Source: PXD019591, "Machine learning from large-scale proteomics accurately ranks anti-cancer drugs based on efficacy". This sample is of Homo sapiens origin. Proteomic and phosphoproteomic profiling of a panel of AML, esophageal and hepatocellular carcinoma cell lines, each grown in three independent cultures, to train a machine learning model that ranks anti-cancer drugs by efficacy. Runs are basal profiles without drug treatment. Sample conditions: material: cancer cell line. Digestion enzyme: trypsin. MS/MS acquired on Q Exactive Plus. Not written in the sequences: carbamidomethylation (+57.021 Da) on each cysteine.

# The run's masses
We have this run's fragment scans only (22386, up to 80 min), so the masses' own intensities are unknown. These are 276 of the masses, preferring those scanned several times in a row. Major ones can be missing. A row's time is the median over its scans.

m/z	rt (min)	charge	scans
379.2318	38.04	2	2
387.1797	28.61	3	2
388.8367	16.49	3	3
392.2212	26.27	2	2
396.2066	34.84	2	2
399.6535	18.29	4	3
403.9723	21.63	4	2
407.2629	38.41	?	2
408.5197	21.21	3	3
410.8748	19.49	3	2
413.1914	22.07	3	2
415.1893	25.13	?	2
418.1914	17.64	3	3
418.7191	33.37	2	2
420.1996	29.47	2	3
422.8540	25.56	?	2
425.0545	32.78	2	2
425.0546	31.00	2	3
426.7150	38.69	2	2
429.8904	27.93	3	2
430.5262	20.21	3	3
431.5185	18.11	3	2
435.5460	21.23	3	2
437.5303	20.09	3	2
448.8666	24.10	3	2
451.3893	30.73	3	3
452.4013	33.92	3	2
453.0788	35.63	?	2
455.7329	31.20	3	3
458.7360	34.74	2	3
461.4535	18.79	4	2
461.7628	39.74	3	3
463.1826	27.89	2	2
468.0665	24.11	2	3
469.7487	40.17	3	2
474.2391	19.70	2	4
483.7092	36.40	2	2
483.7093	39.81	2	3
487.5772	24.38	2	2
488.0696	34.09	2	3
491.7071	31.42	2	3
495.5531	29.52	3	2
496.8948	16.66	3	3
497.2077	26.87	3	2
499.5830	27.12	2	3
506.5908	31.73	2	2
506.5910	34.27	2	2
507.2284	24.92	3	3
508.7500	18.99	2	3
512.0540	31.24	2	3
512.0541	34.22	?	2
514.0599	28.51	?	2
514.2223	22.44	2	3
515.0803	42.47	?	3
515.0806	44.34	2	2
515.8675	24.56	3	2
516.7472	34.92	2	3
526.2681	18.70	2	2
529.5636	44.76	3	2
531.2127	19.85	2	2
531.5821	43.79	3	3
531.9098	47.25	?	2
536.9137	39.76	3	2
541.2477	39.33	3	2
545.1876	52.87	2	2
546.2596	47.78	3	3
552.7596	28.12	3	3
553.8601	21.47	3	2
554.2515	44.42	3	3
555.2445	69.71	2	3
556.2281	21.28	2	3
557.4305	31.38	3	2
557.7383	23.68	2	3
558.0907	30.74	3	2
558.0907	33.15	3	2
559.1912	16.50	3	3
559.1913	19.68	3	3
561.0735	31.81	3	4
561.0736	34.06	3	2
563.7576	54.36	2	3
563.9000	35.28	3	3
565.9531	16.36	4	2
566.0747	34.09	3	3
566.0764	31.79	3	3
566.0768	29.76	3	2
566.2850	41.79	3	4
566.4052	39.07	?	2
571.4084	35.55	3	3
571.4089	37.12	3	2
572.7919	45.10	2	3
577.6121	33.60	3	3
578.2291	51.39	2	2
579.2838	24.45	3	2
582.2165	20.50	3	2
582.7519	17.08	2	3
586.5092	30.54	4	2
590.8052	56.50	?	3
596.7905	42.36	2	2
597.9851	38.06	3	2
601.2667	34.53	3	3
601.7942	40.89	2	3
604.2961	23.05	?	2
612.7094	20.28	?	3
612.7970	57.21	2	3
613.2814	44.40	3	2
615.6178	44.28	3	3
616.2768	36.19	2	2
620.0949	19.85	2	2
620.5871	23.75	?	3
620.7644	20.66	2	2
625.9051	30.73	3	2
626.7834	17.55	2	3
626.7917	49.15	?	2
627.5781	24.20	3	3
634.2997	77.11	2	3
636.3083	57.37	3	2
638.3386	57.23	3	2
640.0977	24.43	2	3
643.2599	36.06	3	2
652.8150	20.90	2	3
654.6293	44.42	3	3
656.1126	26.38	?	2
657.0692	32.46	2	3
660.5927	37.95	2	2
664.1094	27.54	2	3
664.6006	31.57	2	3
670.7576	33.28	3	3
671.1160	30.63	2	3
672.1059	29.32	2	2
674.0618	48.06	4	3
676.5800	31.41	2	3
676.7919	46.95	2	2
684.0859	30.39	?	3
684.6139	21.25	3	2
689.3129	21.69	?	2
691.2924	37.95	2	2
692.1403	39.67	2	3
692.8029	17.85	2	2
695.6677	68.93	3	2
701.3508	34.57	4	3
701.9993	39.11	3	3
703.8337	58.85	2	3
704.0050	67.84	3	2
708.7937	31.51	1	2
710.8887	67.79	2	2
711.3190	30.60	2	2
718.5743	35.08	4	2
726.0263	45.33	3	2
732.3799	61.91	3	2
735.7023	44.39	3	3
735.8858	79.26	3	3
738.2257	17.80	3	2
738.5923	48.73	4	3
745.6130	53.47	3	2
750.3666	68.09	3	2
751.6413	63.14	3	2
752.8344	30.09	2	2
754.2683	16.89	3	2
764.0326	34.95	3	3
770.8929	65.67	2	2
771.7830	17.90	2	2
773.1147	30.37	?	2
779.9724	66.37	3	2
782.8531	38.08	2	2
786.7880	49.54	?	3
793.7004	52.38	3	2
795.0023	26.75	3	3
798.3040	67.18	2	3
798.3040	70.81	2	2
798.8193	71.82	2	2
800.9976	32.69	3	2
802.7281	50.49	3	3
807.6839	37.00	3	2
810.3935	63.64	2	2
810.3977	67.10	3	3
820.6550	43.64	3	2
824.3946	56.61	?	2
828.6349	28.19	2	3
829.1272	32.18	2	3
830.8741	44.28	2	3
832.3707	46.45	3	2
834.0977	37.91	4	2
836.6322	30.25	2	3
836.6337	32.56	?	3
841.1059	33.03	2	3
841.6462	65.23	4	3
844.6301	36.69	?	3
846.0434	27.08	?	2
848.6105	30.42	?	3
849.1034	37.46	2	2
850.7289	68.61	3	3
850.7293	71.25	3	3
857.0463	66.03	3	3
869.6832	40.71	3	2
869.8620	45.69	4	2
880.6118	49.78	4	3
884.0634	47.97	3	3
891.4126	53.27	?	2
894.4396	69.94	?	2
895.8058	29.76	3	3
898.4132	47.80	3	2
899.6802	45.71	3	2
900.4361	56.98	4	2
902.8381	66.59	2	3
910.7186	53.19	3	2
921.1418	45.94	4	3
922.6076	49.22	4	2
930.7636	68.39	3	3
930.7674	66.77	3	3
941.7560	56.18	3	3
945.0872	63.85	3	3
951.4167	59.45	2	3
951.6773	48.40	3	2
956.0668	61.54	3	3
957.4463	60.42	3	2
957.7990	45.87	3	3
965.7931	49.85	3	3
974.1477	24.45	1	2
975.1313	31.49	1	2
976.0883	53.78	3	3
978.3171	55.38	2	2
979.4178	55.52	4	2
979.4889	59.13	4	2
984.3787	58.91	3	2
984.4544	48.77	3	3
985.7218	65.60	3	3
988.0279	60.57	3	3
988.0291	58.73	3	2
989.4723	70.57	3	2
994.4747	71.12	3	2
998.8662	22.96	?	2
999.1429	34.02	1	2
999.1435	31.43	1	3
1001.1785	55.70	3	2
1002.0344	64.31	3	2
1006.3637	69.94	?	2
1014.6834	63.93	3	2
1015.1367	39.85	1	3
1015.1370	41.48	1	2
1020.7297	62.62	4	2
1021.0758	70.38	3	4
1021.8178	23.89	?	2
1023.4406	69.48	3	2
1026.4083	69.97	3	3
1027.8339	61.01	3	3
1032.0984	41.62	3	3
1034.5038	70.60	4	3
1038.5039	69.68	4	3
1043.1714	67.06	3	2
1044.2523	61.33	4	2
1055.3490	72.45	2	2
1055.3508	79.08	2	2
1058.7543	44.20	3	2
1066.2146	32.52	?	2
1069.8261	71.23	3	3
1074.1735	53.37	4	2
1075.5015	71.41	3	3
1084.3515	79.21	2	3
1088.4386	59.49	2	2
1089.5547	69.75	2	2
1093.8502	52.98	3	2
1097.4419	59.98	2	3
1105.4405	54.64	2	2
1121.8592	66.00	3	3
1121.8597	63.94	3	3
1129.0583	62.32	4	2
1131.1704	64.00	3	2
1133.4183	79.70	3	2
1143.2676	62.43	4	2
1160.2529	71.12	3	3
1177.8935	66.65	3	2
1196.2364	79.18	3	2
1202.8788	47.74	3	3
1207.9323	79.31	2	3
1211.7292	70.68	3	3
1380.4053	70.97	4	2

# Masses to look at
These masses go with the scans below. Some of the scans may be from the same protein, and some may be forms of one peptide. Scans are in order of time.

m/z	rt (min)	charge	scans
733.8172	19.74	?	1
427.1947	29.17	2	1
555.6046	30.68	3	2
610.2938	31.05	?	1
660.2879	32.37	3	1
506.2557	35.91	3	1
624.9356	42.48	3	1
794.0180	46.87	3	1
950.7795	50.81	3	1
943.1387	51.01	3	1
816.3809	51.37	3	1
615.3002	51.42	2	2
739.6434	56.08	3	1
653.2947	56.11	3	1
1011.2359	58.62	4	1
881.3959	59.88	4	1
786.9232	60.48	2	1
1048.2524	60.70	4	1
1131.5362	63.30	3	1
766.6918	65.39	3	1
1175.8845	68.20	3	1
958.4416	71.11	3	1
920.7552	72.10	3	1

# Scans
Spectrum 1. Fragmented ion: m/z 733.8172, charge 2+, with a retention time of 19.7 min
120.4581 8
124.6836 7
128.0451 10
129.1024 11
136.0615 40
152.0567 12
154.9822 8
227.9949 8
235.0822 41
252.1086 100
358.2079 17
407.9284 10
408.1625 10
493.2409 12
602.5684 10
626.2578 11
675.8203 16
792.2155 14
Assignments: y3 +PNK 358.2079; y5 +TS(ph) 626.2578; b2 +NH 252.1086; y1-H2O 129.1024; b2-NH3 235.0822; b4-H2O 408.1625
Top hit: NHSSGTVSATS(ph)PNK
Confidence: very low
Runners-up: NHSS(ph)GTVSATSPNK (very low); NHS(ph)SGTVSATSPNK (very low); NHSSGTVS(ph)ATSPNK (very low)

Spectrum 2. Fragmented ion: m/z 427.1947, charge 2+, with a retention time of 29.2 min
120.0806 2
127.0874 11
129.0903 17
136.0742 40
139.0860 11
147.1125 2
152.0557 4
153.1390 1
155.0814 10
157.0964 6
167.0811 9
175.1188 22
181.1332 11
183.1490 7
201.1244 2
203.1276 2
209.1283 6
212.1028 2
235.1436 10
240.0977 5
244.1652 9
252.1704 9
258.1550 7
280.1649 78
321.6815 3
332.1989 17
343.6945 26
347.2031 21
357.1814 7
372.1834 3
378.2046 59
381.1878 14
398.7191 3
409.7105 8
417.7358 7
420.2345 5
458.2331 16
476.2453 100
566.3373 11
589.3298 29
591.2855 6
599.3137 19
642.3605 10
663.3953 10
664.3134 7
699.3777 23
Assignments: y1 +R 175.1188; y3 +AT 347.2031; y4 +E 476.2453; y5 +L 589.3298; y6++ +P 343.6945; y2-H2O 258.1550; y4-H2O 458.2331; b2-H3PO4 167.0811; b3-H3PO4 280.1649; parent-H3PO4++ 378.2046
Top hit: S(ph)PLEATR
Confidence: high

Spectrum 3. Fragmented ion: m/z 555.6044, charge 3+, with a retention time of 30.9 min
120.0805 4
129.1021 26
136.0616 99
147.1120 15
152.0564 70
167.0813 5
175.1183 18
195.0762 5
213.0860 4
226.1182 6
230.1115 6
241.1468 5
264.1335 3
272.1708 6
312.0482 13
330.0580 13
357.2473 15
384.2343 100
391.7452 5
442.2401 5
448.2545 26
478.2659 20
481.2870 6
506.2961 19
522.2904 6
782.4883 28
Assignments: y1 +K 147.1120; y3 +PI 357.2473; b3 +RIN 384.2343; b4 +P 481.2870; b4++ 241.1468; y1-H2O 129.1021
Top hit: RINPPSSGGTSSS(ph)PIK
Confidence: low
Runners-up: RINPPS(ph)SGGTSSSPIK (very low); RINPPSS(ph)GGTSSSPIK (very low); RINPPSSGGTS(ph)SSPIK (very low)

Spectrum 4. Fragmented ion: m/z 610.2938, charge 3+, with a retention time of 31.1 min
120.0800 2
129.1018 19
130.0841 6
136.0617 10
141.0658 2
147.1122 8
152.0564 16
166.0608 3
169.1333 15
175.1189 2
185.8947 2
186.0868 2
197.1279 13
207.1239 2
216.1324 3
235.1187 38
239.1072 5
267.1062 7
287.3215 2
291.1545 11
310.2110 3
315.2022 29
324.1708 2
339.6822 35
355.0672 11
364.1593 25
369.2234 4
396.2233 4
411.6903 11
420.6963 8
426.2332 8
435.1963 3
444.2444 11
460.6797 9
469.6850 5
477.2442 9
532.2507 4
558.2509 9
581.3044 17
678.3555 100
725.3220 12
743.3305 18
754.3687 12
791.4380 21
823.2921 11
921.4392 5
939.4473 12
Assignments: y1 +K 147.1122; y3 +PA 315.2022; y4 +E 444.2444; y5 +H 581.3044; y5++ 291.1545; y6 +P 678.3555; y6++ 339.6822; y7 +L 791.4380; y7++ 396.2233; b2 +AN 186.0868; b9++ 469.6850; y1-H2O 129.1018; y1-NH3 130.0841; y4-H2O 426.2332; b8-H3PO4 743.3305; b8-H2O 823.2921; b9-H3PO4++ 420.6963; b9-H2O++ 460.6797; b10-H3PO4 939.4473; internal-PV-CO 169.1333; internal-PV 197.1279; internal-PH-CO 207.1239; internal-KS 216.1324; internal-PH 235.1187; internal-HE 267.1062; internal-PVL 310.2110; internal-PHE 364.1593; internal-HEPA 435.1963; internal-LPHE 477.2442; internal-PHEPA 532.2507
Top hit: ANS(ph)KSEGSPVLPHEPAK via the M+1 peak
Confidence: fairly high

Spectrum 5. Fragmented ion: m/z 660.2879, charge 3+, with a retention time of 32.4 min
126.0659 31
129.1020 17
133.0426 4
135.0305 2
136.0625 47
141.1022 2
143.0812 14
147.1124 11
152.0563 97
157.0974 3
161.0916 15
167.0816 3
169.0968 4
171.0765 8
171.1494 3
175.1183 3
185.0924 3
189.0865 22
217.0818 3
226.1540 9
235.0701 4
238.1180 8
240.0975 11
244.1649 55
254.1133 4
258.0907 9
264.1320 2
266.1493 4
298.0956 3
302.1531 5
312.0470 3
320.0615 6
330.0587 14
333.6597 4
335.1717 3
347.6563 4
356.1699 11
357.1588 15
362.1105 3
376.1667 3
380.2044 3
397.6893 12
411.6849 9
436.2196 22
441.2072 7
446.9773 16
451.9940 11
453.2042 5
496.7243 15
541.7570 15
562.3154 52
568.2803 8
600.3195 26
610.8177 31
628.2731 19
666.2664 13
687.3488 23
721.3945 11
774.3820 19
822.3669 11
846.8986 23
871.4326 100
Assignments: y1 +K 147.1124; y2 +P 244.1649; y5 +PCV 600.3195; y6 +S 687.3488; y7 +S 774.3820; y8 +P 871.4326; y8++ 436.2196; b2 +ST 189.0865; y1-H2O 129.1020; y2-H2O 226.1540; y6-H2O++ 335.1717; y16-H3PO4++ 846.8986; b2-H2O 171.0765; b6-H3PO4 568.2803; a2 161.0916; internal-PCV 357.1588; internal-PSSPCV 628.2731; immonium C(cam) 133.0426
Top hit: STS(ph)GPRPGCQPSSPCVPK
Confidence: fairly high

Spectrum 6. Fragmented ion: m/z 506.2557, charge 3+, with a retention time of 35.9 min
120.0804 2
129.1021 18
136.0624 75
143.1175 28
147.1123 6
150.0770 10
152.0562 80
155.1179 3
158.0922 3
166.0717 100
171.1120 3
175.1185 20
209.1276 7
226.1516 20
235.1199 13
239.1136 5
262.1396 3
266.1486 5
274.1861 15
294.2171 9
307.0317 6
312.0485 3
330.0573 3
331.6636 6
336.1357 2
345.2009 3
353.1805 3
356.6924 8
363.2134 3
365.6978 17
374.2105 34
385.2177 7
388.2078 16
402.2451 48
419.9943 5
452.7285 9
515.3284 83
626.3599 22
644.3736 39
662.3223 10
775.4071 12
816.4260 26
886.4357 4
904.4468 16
Assignments: y1 +R 175.1185; y2 +V 274.1861; y3 +Q 402.2451; y4 +L 515.3284; y5 +E 644.3736; b2 +KP 226.1516; b3 +H 363.2134; y1-NH3 158.0922; y3-NH3 385.2177; y5-H2O 626.3599; b2-NH3 209.1276; b3-H2O 345.2009; b6-H3PO4 662.3223; b6-H3PO4++ 331.6636; b7-H3PO4 775.4071; b7-H3PO4++ 388.2078; b8-H3PO4 904.4468; b8-H3PO4++ 452.7285; internal-PH 235.1199
Top hit: KPHT(ph)ESLELQVR
Confidence: low
Runners-up: KPHTES(ph)LELQVR (low)

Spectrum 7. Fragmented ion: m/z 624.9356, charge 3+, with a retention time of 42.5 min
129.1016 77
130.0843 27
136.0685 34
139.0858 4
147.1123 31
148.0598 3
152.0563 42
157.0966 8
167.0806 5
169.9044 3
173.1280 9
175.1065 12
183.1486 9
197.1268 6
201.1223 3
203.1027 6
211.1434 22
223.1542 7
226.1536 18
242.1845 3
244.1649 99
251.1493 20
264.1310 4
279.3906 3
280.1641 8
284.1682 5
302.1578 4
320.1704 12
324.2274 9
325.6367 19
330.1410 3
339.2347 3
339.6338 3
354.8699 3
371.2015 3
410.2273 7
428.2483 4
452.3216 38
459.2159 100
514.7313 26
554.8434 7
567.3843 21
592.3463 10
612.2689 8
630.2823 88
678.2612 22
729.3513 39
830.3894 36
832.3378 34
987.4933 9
Assignments: y1 +K 147.1123; y2 +H 284.1682; y3 +S 371.2015; y6 +GDS 630.2823; y7 +V 729.3513; y8 +T 830.3894; b2 +HL 251.1493; b5 +S(ph)PY 678.2612; b5++ 339.6338; y1-H2O 129.1016; y1-NH3 130.0843; y6-H2O 612.2689; b3-H3PO4 320.1704; b7-H3PO4 832.3378; a2 223.1542
Top hit: HLS(ph)PYAT(ph)LTVGDSSHK
Confidence: low
Runners-up: HLSPY(ph)AT(ph)LTVGDSSHK (very low); HLS(ph)PY(ph)ATLTVGDSSHK (very low)

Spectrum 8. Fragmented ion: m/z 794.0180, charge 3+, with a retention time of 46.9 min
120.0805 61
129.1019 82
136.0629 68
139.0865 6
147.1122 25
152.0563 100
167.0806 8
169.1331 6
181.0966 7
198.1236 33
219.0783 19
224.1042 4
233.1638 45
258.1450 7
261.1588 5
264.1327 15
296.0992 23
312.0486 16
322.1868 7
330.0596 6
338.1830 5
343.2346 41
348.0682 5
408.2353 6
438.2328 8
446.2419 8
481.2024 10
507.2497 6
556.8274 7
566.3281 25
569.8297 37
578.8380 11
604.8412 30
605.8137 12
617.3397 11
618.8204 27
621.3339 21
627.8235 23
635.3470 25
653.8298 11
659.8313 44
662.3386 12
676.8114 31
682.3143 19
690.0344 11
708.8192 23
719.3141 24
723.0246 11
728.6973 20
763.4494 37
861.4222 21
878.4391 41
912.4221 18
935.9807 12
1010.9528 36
Assignments: y1 +K 147.1122; y3 +PV 343.2346; y6 +GTT(ph) 682.3143; y8 +PV 878.4391; y12++ 676.8114; b2 +KS(ph) 296.0992; b8 861.4222; y1-H2O 129.1019; y12-H3PO4++ 627.8235; b2-H3PO4 198.1236; b7-H3PO4 635.3470; b8-H3PO4 763.4494; internal-VGT 258.1450; internal-PSGPV 438.2328; internal-PSGPVK 566.3281
Top hit: KS(ph)PSGPVKS(ph)PPLS(ph)PVGTT(ph)PVK
Confidence: medium
Runners-up: KS(ph)PSGPVKS(ph)PPLS(ph)PVGT(ph)TPVK (very low)

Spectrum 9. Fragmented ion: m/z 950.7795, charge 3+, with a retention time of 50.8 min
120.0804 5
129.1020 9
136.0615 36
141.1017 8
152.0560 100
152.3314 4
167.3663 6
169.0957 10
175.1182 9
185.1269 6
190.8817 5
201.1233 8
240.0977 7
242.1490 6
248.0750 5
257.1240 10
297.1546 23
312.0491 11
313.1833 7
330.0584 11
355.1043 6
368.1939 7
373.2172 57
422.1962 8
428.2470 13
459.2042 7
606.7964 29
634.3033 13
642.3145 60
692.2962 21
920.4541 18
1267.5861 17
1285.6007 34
Assignments: y1 +R 175.1182; y3 +PT 373.2172; y13++ 692.2962; b2 +IS 201.1233; b4 +EE 459.2042; y13-H3PO4 1285.6007; internal-PAQ 297.1546; internal-QAL 313.1833; internal-APAQ 368.1939
Top hit: ISEEQQQLQQALAPAQASSNSST(ph)PTR
Confidence: very low
Runners-up: ISEEQQQLQQALAPAQASSNSS(ph)TPTR (very low); ISEEQQQLQQALAPAQASS(ph)NSSTPTR (very low); ISEEQQQLQQALAPAQASSNS(ph)STPTR (very low)

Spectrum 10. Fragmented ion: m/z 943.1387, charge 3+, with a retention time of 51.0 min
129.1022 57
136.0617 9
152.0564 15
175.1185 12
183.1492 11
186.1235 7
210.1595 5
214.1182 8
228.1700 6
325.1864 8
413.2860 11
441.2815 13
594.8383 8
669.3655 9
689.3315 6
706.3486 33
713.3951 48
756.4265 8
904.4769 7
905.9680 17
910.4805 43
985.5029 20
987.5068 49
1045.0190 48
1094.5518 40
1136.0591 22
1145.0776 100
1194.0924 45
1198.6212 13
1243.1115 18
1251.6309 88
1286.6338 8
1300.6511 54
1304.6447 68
Assignments: y1 +R 175.1185; y6 706.3486; y12 1304.6447; b2 +KV 228.1700; b4 +NV 441.2815; b7 +TVD 756.4265; b10++ +YIR 594.8383; y12-H2O 1286.6338; y17-H3PO4++ 905.9680; y18-H3PO4++ 987.5068; y19-H3PO4++ 1045.0190; y20-H3PO4++ 1094.5518; y21-H3PO4++ 1145.0776; y23-H3PO4++ 1251.6309; b2-H2O 210.1595; b3-NH3 325.1864; b13-H3PO4++ 713.3951; a4 413.2860; parent-H3PO4+++ 910.4805; internal-VN-CO 186.1235; internal-VN 214.1182
Top hit: KVNVTVDYIRPAS(ph)PATETVPAFSER
Confidence: fairly high

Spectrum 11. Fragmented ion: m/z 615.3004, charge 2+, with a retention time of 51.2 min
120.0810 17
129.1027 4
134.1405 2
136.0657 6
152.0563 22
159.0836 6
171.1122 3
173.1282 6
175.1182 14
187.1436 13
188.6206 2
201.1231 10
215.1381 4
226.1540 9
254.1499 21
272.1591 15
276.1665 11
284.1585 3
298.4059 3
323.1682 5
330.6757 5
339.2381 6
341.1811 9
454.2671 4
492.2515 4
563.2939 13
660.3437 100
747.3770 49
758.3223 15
Assignments: y1 +R 175.1182; y2 +T 276.1665; y6 758.3223; b2 +LG 171.1122; b3 +T 272.1591; y4-H3PO4 492.2515; y5-H3PO4 563.2939; y6-H3PO4 660.3437; y6-H3PO4++ 330.6757; y7-H3PO4 747.3770; b3-H2O 254.1499; b5-H2O 454.2671; internal-LS-CO 173.1282; internal-TL-CO 187.1436; internal-LS 201.1231; internal-TL 215.1381; immonium F 120.0810
Top hit: LGTLSPAFS(ph)TR
Confidence: fairly high
Runners-up: LGTLSPAFST(ph)R (very low)

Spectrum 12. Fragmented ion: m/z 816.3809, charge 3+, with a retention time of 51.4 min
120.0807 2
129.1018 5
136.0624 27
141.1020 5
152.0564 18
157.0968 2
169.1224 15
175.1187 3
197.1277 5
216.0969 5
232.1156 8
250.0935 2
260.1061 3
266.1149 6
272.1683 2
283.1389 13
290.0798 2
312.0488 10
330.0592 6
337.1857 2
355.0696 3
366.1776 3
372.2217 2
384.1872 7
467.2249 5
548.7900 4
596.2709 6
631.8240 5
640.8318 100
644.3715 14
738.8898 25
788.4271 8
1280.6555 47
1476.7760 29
Assignments: y1 +R 175.1187; y6 644.3715; y7++ +V 372.2217; y10++ +SEH 548.7900; y12 +PS 1280.6555; y12++ 640.8318; y14 +PV 1476.7760; y14++ 738.8898; y15++ +V 788.4271; y12-H2O++ 631.8240; b3-H3PO4 283.1389; b4-H3PO4 384.1872; internal-VG-CO 129.1018; internal-VG 157.0968; internal-VP 197.1277; internal-NT 216.0969; internal-CV 260.1061; internal-EC 290.0798; internal-EHV 366.1776
Top hit: S(ph)VNTTECVPVPSSEHVAEIVGR
Confidence: medium

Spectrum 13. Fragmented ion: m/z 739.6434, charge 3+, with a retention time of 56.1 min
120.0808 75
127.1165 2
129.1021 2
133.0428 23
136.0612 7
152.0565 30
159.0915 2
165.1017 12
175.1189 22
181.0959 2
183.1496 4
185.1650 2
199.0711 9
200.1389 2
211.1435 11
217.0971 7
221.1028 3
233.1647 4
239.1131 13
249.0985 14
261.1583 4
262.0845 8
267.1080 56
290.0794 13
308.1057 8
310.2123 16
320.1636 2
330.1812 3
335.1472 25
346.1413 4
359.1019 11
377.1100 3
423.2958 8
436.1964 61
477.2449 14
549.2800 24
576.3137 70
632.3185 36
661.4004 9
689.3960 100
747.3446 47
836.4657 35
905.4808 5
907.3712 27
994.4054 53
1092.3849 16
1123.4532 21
Assignments: y1 +R 175.1189; y2 +C 335.1472; y3 +T 436.1964; y4 +L 549.2800; y8 1092.3849; b2 +HE 267.1080; b4 +PL 477.2449; b5 +V 576.3137; b6 +L 689.3960; b7 +F 836.4657; y5-H3PO4 632.3185; y6-H3PO4 747.3446; y7-H3PO4 907.3712; y8-H3PO4 994.4054; y9-H3PO4 1123.4532; b2-H2O 249.0985; a2 239.1131; a6 661.4004; internal-PL-CO 183.1496; internal-PL 211.1435; internal-LF-CO 233.1647; internal-LF 261.1583; internal-TC 262.0845; internal-CE 290.0794; internal-FC 308.1057; internal-PLV 310.2123; internal-CES-H2O 359.1019; internal-CES 377.1100; internal-PLVL 423.2958; immonium F 120.0808; immonium C(cam) 133.0428
Top hit: HEPLVLFCESCDT(ph)LTCR
Confidence: high

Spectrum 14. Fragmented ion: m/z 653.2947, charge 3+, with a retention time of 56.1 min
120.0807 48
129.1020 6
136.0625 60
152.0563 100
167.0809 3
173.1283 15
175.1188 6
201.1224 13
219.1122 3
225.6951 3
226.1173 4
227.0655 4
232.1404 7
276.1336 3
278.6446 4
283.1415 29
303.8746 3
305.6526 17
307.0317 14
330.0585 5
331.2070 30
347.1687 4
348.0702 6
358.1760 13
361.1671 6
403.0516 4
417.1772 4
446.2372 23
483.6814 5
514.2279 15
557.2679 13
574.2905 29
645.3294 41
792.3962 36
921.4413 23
Assignments: y1 +R 175.1188; y2 +G 232.1404; y3 +V 331.2070; y4 +D 446.2372; y5 +Q 574.2905; y7 +FA 792.3962; y8 +E 921.4413; b2 +LS 201.1224; b6 645.3294; y5-NH3 557.2679; y5-H2O++ 278.6446; a2 173.1283; internal-FA 219.1122; internal-PQ 226.1173; internal-FAQ 347.1687; internal-PPY 358.1760; immonium F 120.0807
Top hit: LSPPYSS(ph)PQEFAQDVGR
Confidence: medium
Runners-up: LSPPYS(ph)SPQEFAQDVGR (very low); LSPPY(ph)SSPQEFAQDVGR (very low)

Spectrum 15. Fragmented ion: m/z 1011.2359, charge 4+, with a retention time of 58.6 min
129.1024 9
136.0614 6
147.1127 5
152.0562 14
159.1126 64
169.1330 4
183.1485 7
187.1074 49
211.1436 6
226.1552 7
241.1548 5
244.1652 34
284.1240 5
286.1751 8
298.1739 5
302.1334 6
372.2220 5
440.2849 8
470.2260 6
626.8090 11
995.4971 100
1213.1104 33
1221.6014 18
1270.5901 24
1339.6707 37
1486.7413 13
Assignments: y1 +K 147.1127; y2 +P 244.1652; y4 +PV 440.2849; y12 1339.6707; y13 +F 1486.7413; y18++ 995.4971; b2 +SV 187.1074; b3 +V 286.1751; y1-H2O 129.1024; y2-H2O 226.1552; b5-H2O 470.2260; a2 159.1126; internal-PL-CO 183.1485; internal-PL 211.1436; internal-VSD-H2O 284.1240; internal-PLS 298.1739; internal-VSD 302.1334; internal-VKGS 372.2220
Top hit: SVVSDLEADDVKGSVPLSSS(ph)PPATHFPDETEITNPVPK
Confidence: very low
Runners-up: SVVSDLEADDVKGS(ph)VPLSSSPPATHFPDETEITNPVPK (very low); SVVSDLEADDVKGSVPLS(ph)SSPPATHFPDETEITNPVPK (very low); SVVS(ph)DLEADDVKGSVPLSSSPPATHFPDETEITNPVPK (very low)

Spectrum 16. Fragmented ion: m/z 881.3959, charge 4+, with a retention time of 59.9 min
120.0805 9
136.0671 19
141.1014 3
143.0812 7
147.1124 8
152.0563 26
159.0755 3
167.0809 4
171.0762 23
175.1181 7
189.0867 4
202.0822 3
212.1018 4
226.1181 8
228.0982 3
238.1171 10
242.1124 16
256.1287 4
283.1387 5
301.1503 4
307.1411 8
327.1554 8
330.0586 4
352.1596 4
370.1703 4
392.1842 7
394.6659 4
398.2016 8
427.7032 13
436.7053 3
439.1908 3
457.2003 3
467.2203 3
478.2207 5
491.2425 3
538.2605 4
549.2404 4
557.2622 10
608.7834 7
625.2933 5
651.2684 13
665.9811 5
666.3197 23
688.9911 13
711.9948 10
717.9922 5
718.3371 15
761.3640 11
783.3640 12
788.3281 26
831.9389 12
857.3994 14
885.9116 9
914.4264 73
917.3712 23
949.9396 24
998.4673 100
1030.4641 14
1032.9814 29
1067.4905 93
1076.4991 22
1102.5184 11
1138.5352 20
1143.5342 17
Assignments: y1 +R 175.1181; y4 +GVC 491.2425; y5 +C 651.2684; y6 +H 788.3281; y6++ 394.6659; y7 +E 917.3712; y8 +L 1030.4641; y9 +L 1143.5342; y15++ 857.3994; y16++ +G 885.9116; y17++ +G 914.4264; y18++ +A 949.9396; y19++ +P 998.4673; y19+++ 665.9811; b2 +ST 189.0867; y20-H3PO4++ 1032.9814; y21-H3PO4++ 1076.4991; b2-H2O 171.0762; b3-H2O 242.1124; internal-AA 143.0812; internal-SA 159.0755; internal-PAG 226.1181; internal-APS-H2O 238.1171; internal-APS 256.1287; internal-PAGG 283.1387; internal-SAAA 301.1503; internal-PSAAA 398.2016
Top hit: STAPSAAASASASAAASS(ph)PAGGGAEALELLEHCGVCR
Confidence: medium
Runners-up: STAPSAAAS(ph)ASASAAASSPAGGGAEALELLEHCGVCR (very low); STAPS(ph)AAASASASAAASSPAGGGAEALELLEHCGVCR (very low); STAPSAAASAS(ph)ASAAASSPAGGGAEALELLEHCGVCR (very low)

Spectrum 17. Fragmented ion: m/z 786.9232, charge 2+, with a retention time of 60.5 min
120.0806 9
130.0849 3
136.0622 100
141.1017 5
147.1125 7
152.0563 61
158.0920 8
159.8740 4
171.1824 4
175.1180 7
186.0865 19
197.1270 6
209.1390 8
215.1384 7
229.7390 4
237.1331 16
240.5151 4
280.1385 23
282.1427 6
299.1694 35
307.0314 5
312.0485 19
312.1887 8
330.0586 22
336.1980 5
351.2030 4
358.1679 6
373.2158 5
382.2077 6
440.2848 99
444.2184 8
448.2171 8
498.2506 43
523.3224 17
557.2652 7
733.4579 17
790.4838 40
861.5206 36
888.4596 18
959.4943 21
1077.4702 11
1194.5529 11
Assignments: y1 +K 147.1125; y4 +PPV 440.2848; y8 888.4596; y9 +A 959.4943; b2 +NA 186.0865; b3 +L 299.1694; y1-NH3 130.0849; y5-H3PO4 523.3224; y7-H3PO4 733.4579; y8-H3PO4 790.4838; y9-H3PO4 861.5206; b3-NH3 282.1427; b4-H2O 382.2077; a2 158.0920; internal-PV 197.1270; internal-LT 215.1384
Top hit: NALTTLAGPLT(ph)PPVK
Confidence: high

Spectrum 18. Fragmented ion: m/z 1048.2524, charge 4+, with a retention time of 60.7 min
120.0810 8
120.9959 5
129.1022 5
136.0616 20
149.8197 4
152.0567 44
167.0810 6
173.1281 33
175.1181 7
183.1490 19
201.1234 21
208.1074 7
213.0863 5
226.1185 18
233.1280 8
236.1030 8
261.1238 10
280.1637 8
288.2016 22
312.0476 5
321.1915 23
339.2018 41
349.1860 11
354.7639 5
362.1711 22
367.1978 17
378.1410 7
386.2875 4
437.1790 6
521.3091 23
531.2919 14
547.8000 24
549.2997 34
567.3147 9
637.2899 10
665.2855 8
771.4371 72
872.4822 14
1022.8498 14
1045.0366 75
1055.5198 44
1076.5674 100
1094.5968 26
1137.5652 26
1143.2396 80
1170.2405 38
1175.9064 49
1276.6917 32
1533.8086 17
Assignments: y1 +R 175.1181; y7 771.4371; y8 +T 872.4822; y10 +GF 1076.5674; y12 +TV 1276.6917; y20++ 1045.0366; y30+++ 1055.5198; y33+++ +PYT 1175.9064; b2 +TV 201.1234; b6 665.2855; y5-H2O++ 280.1637; b6-H3PO4 567.3147; a2 173.1281; internal-PY-CO 233.1280; internal-PY 261.1238; internal-PYT 362.1711; immonium F 120.0810
Top hit: TVS(ph)SPIPYTPS(ph)PSSSRPISPGLSYASHTVGFTPPTSLTR
Confidence: very low
Runners-up: TVS(ph)SPIPYTPSPSSSRPIS(ph)PGLSYASHTVGFTPPTSLTR (very low); TVSS(ph)PIPY(ph)TPSPSSSRPISPGLSYASHTVGFTPPTSLTR (very low); TVS(ph)SPIPYT(ph)PSPSSSRPISPGLSYASHTVGFTPPTSLTR (very low)

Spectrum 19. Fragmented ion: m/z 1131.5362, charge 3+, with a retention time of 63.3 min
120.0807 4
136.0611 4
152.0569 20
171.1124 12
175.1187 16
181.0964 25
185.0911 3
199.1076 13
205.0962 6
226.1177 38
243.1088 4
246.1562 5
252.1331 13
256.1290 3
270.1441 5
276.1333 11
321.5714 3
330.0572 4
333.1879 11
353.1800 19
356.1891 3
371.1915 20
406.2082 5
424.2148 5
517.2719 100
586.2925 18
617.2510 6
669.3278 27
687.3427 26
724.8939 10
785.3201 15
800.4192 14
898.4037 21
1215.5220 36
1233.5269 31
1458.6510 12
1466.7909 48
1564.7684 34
Assignments: y1 +R 175.1187; y2 +A 246.1562; y3 +S 333.1879; y5 +PS 517.2719; y7 +TS(ph) 785.3201; y8 +L 898.4037; y14 1564.7684; b2 +FG 205.0962; b3 +A 276.1333; b16 1233.5269; b18 +PQ 1458.6510; y6-H3PO4 586.2925; y7-H3PO4 687.3427; y8-H3PO4 800.4192; y14-H3PO4 1466.7909; b8-H2O 617.2510; b16-H2O 1215.5220; internal-TP-CO 171.1124; internal-TP-H2O 181.0964; internal-PS 185.0911; internal-TP 199.1076; internal-PQ 226.1177; internal-NQ 243.1088; internal-PTA-H2O 252.1331; internal-PSA 256.1290; internal-PTA 270.1441; internal-LNQ 356.1891; internal-PTAT 371.1915; internal-TPQP 424.2148; immonium F 120.0807
Top hit: FGAMGGGGPSAAGGGTPQPTATPTLNQLLTS(ph)PSSAR
Confidence: fairly high

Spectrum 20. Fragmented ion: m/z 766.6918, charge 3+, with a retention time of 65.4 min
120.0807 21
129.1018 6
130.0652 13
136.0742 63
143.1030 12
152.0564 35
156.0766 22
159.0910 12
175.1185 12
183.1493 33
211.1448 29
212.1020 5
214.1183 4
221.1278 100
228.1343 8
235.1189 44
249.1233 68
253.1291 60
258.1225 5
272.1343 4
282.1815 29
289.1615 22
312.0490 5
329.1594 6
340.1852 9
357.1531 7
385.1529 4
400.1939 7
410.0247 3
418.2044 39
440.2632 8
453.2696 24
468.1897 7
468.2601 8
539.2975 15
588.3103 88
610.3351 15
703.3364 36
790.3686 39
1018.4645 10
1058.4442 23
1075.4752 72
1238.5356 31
Assignments: y1 +R 175.1185; y2 +N 289.1615; y3 +E 418.2044; y5 +GI 588.3103; y6 +D 703.3364; y7 +S 790.3686; y10 +GNN 1075.4752; y11 +Y 1238.5356; b2 +TF 249.1233; y2-NH3 272.1343; y3-H2O 400.1939; y10-NH3 1058.4442; a2 221.1278; internal-PI-CO 183.1493; internal-PI 211.1448; internal-AAA 214.1183; internal-AW 258.1225; internal-PIA 282.1815; internal-AWA 329.1594; internal-PIAW 468.2601; internal-PIAWA 539.2975; internal-PIAWAA 610.3351; immonium F 120.0807; immonium Y 136.0742; immonium W 159.0910
Top hit: TFMPIAWAAAYGNNSDGIENR
Confidence: high

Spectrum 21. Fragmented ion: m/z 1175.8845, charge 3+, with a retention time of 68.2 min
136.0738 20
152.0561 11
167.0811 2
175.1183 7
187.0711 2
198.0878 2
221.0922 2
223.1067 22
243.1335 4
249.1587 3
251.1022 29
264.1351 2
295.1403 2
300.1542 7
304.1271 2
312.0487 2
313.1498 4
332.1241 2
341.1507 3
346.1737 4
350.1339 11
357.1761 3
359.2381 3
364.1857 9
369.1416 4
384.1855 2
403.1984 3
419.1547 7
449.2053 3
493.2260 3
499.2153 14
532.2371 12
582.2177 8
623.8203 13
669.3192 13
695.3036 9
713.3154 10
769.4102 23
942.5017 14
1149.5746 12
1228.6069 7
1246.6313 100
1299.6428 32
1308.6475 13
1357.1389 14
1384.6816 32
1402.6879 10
Assignments: y1 +R 175.1183; y3 +AL 359.2381; y6 +LCH 769.4102; y10 1149.5746; y11 +P 1246.6313; y11++ 623.8203; b2 +SY 251.1022; b3 +I 364.1857; b4 +E 493.2260; b6 +GY 713.3154; y11-H2O 1228.6069; y13-H3PO4 1402.6879; y25-H3PO4++ 1308.6475; b3-H2O 346.1737; b5-H2O 532.2371; b6-H2O 695.3036; a2 223.1067; internal-EG 187.0711; internal-GY 221.0922; internal-IE 243.1335; internal-PSQ-H2O 295.1403; internal-IEG 300.1542; internal-PSQ 313.1498; internal-EGY-H2O 332.1241; internal-EGY 350.1339; internal-ADVA 357.1761; internal-PSQA 384.1855; internal-PSQAD 499.2153; immonium Y 136.0738
Top hit: SYIEGYVPSQADVAVFEAVSS(ph)PPPADLCHALR
Confidence: medium
Runners-up: SYIEGYVPSQADVAVFEAVS(ph)SPPPADLCHALR (very low)

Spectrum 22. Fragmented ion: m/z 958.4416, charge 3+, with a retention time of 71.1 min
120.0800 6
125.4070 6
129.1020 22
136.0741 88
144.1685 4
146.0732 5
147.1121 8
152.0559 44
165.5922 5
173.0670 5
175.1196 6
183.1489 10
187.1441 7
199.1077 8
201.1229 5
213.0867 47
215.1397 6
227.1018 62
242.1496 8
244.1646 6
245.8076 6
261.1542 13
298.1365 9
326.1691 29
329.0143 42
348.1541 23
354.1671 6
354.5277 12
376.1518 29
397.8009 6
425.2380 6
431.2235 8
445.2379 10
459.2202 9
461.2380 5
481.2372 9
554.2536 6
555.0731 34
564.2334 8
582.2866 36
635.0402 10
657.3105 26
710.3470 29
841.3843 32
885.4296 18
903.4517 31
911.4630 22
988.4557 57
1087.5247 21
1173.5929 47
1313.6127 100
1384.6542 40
Assignments: y1 +K 147.1121; y2 +N 261.1542; y4 +GY 481.2372; y5 +T 582.2866; y6 +Q 710.3470; y7 +M 841.3843; y8 +F 988.4557; y9 +V 1087.5247; y11 +PE 1313.6127; y11++ 657.3105; y12 +A 1384.6542; b2 +QL 242.1496; y1-H2O 129.1020; b4-NH3 459.2202; b9-H3PO4 903.4517; internal-TP 199.1077; internal-TV 201.1229; internal-PD 213.0867; internal-PE 227.1018; internal-APE 298.1365; internal-PEV 326.1691; internal-PDY 376.1518; immonium F 120.0800; immonium Y 136.0741
Top hit: QLAYS(ph)TVGTPDYIAPEVFMQTGYNK
Confidence: very low
Runners-up: QLAYSTVGTPDY(ph)IAPEVFMQTGYNK (very low); QLAYSTVGT(ph)PDYIAPEVFMQTGYNK (very low); QLAYST(ph)VGTPDYIAPEVFMQTGYNK (very low)

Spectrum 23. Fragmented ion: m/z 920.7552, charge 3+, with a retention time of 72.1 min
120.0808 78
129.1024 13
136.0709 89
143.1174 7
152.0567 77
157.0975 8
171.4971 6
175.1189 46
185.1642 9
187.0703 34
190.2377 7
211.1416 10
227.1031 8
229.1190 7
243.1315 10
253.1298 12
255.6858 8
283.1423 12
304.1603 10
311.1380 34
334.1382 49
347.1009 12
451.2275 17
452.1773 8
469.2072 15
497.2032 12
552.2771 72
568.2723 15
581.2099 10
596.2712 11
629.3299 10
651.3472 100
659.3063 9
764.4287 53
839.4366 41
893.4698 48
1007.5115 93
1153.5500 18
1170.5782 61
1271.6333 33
Assignments: y1 +R 175.1189; y2 +E 304.1603; y3 +F 451.2275; y4 +T 552.2771; y5 +V 651.3472; y6 +I 764.4287; y7 +E 893.4698; y8 +N 1007.5115; y9 +Y 1170.5782; y10 +T 1271.6333; b2 +GE 187.0703; b3 +F 334.1382; b4 +Y 497.2032; b5 +V 596.2712; y9-NH3 1153.5500; a4 469.2072; a5 568.2723; internal-IE 243.1315; internal-FY-CO 283.1423; internal-FY 311.1380; internal-ACD 347.1009; immonium F 120.0808
Top hit: GEFYVIEYAACDATYNEIVTFER
Confidence: high

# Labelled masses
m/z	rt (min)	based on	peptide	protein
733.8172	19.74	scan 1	NHSSGTVSATS(ph)PNK (only a guess)	HBP1, if the peptide is right
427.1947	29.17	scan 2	S(ph)PLEATR	ZNF592
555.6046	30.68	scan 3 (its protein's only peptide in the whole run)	RINPPSSGGTSSS(ph)PIK (only a guess)	POU2F1, if the peptide is right (rests on one peptide)
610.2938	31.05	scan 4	ANS(ph)KSEGSPVLPHEPAK via the M+1 peak	TNIK
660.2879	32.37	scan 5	STS(ph)GPRPGCQPSSPCVPK	TRAFD1
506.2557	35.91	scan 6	KPHT(ph)ESLELQVR (site uncertain)	ESYT1
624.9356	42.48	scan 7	HLS(ph)PYAT(ph)LTVGDSSHK (site uncertain)	ESYT1
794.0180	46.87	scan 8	KS(ph)PSGPVKS(ph)PPLS(ph)PVGTT(ph)PVK (site uncertain)	C2orf49
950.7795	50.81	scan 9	ISEEQQQLQQALAPAQASSNSST(ph)PTR (only a guess)	GOLGA4, if the peptide is right
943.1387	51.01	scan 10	KVNVTVDYIRPAS(ph)PATETVPAFSER	SND1
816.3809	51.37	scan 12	S(ph)VNTTECVPVPSSEHVAEIVGR (uncertain)	MEX3C, if the peptide is right
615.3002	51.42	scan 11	LGTLSPAFS(ph)TR (site uncertain)	SND1
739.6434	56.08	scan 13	HEPLVLFCESCDT(ph)LTCR	TRIM28
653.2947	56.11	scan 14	LSPPYSS(ph)PQEFAQDVGR (site uncertain)	TRIM28
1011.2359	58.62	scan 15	SVVSDLEADDVKGSVPLSSS(ph)PPATHFPDETEITNPVPK (only a guess)	TOP2A, if the peptide is right
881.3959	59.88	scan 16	STAPSAAASASASAAASS(ph)PAGGGAEALELLEHCGVCR (site uncertain)	TRIM28
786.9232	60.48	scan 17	NALTTLAGPLT(ph)PPVK	NELFA
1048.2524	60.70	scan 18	TVS(ph)SPIPYTPS(ph)PSSSRPISPGLSYASHTVGFTPPTSLTR (only a guess)	CCDC6, if the peptide is right
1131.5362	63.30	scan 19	FGAMGGGGPSAAGGGTPQPTATPTLNQLLTS(ph)PSSAR	ARID1A
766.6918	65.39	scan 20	TFMPIAWAAAYGNNSDGIENR	ZFX
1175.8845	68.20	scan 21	SYIEGYVPSQADVAVFEAVSS(ph)PPPADLCHALR (site uncertain)	EEF1B2
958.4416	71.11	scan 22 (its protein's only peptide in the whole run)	QLAYS(ph)TVGTPDYIAPEVFMQTGYNK (site uncertain)	STK38L (rests on one peptide)
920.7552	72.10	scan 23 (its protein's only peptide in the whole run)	GEFYVIEYAACDATYNEIVTFER	FXR1 (rests on one peptide)

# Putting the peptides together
- Scans 6 and 7: 2 peptides of Extended synaptotagmin-1 (ESYT1, Q9BSJ8). These scans cover residues 818-833 and 855-866 of its 1104 residues.
- Scans 10 and 11: 2 peptides of Staphylococcal nuclease domain-containing protein 1 (SND1, Q7KZF4). These scans cover residues 414-438 and 777-787 of its 910 residues.
- Scans 13, 14 and 16: 3 peptides of Transcription intermediary factor 1-beta (TRIM28, Q13263). These scans cover residues 33-69, 214-230 and 751-767 of its 835 residues.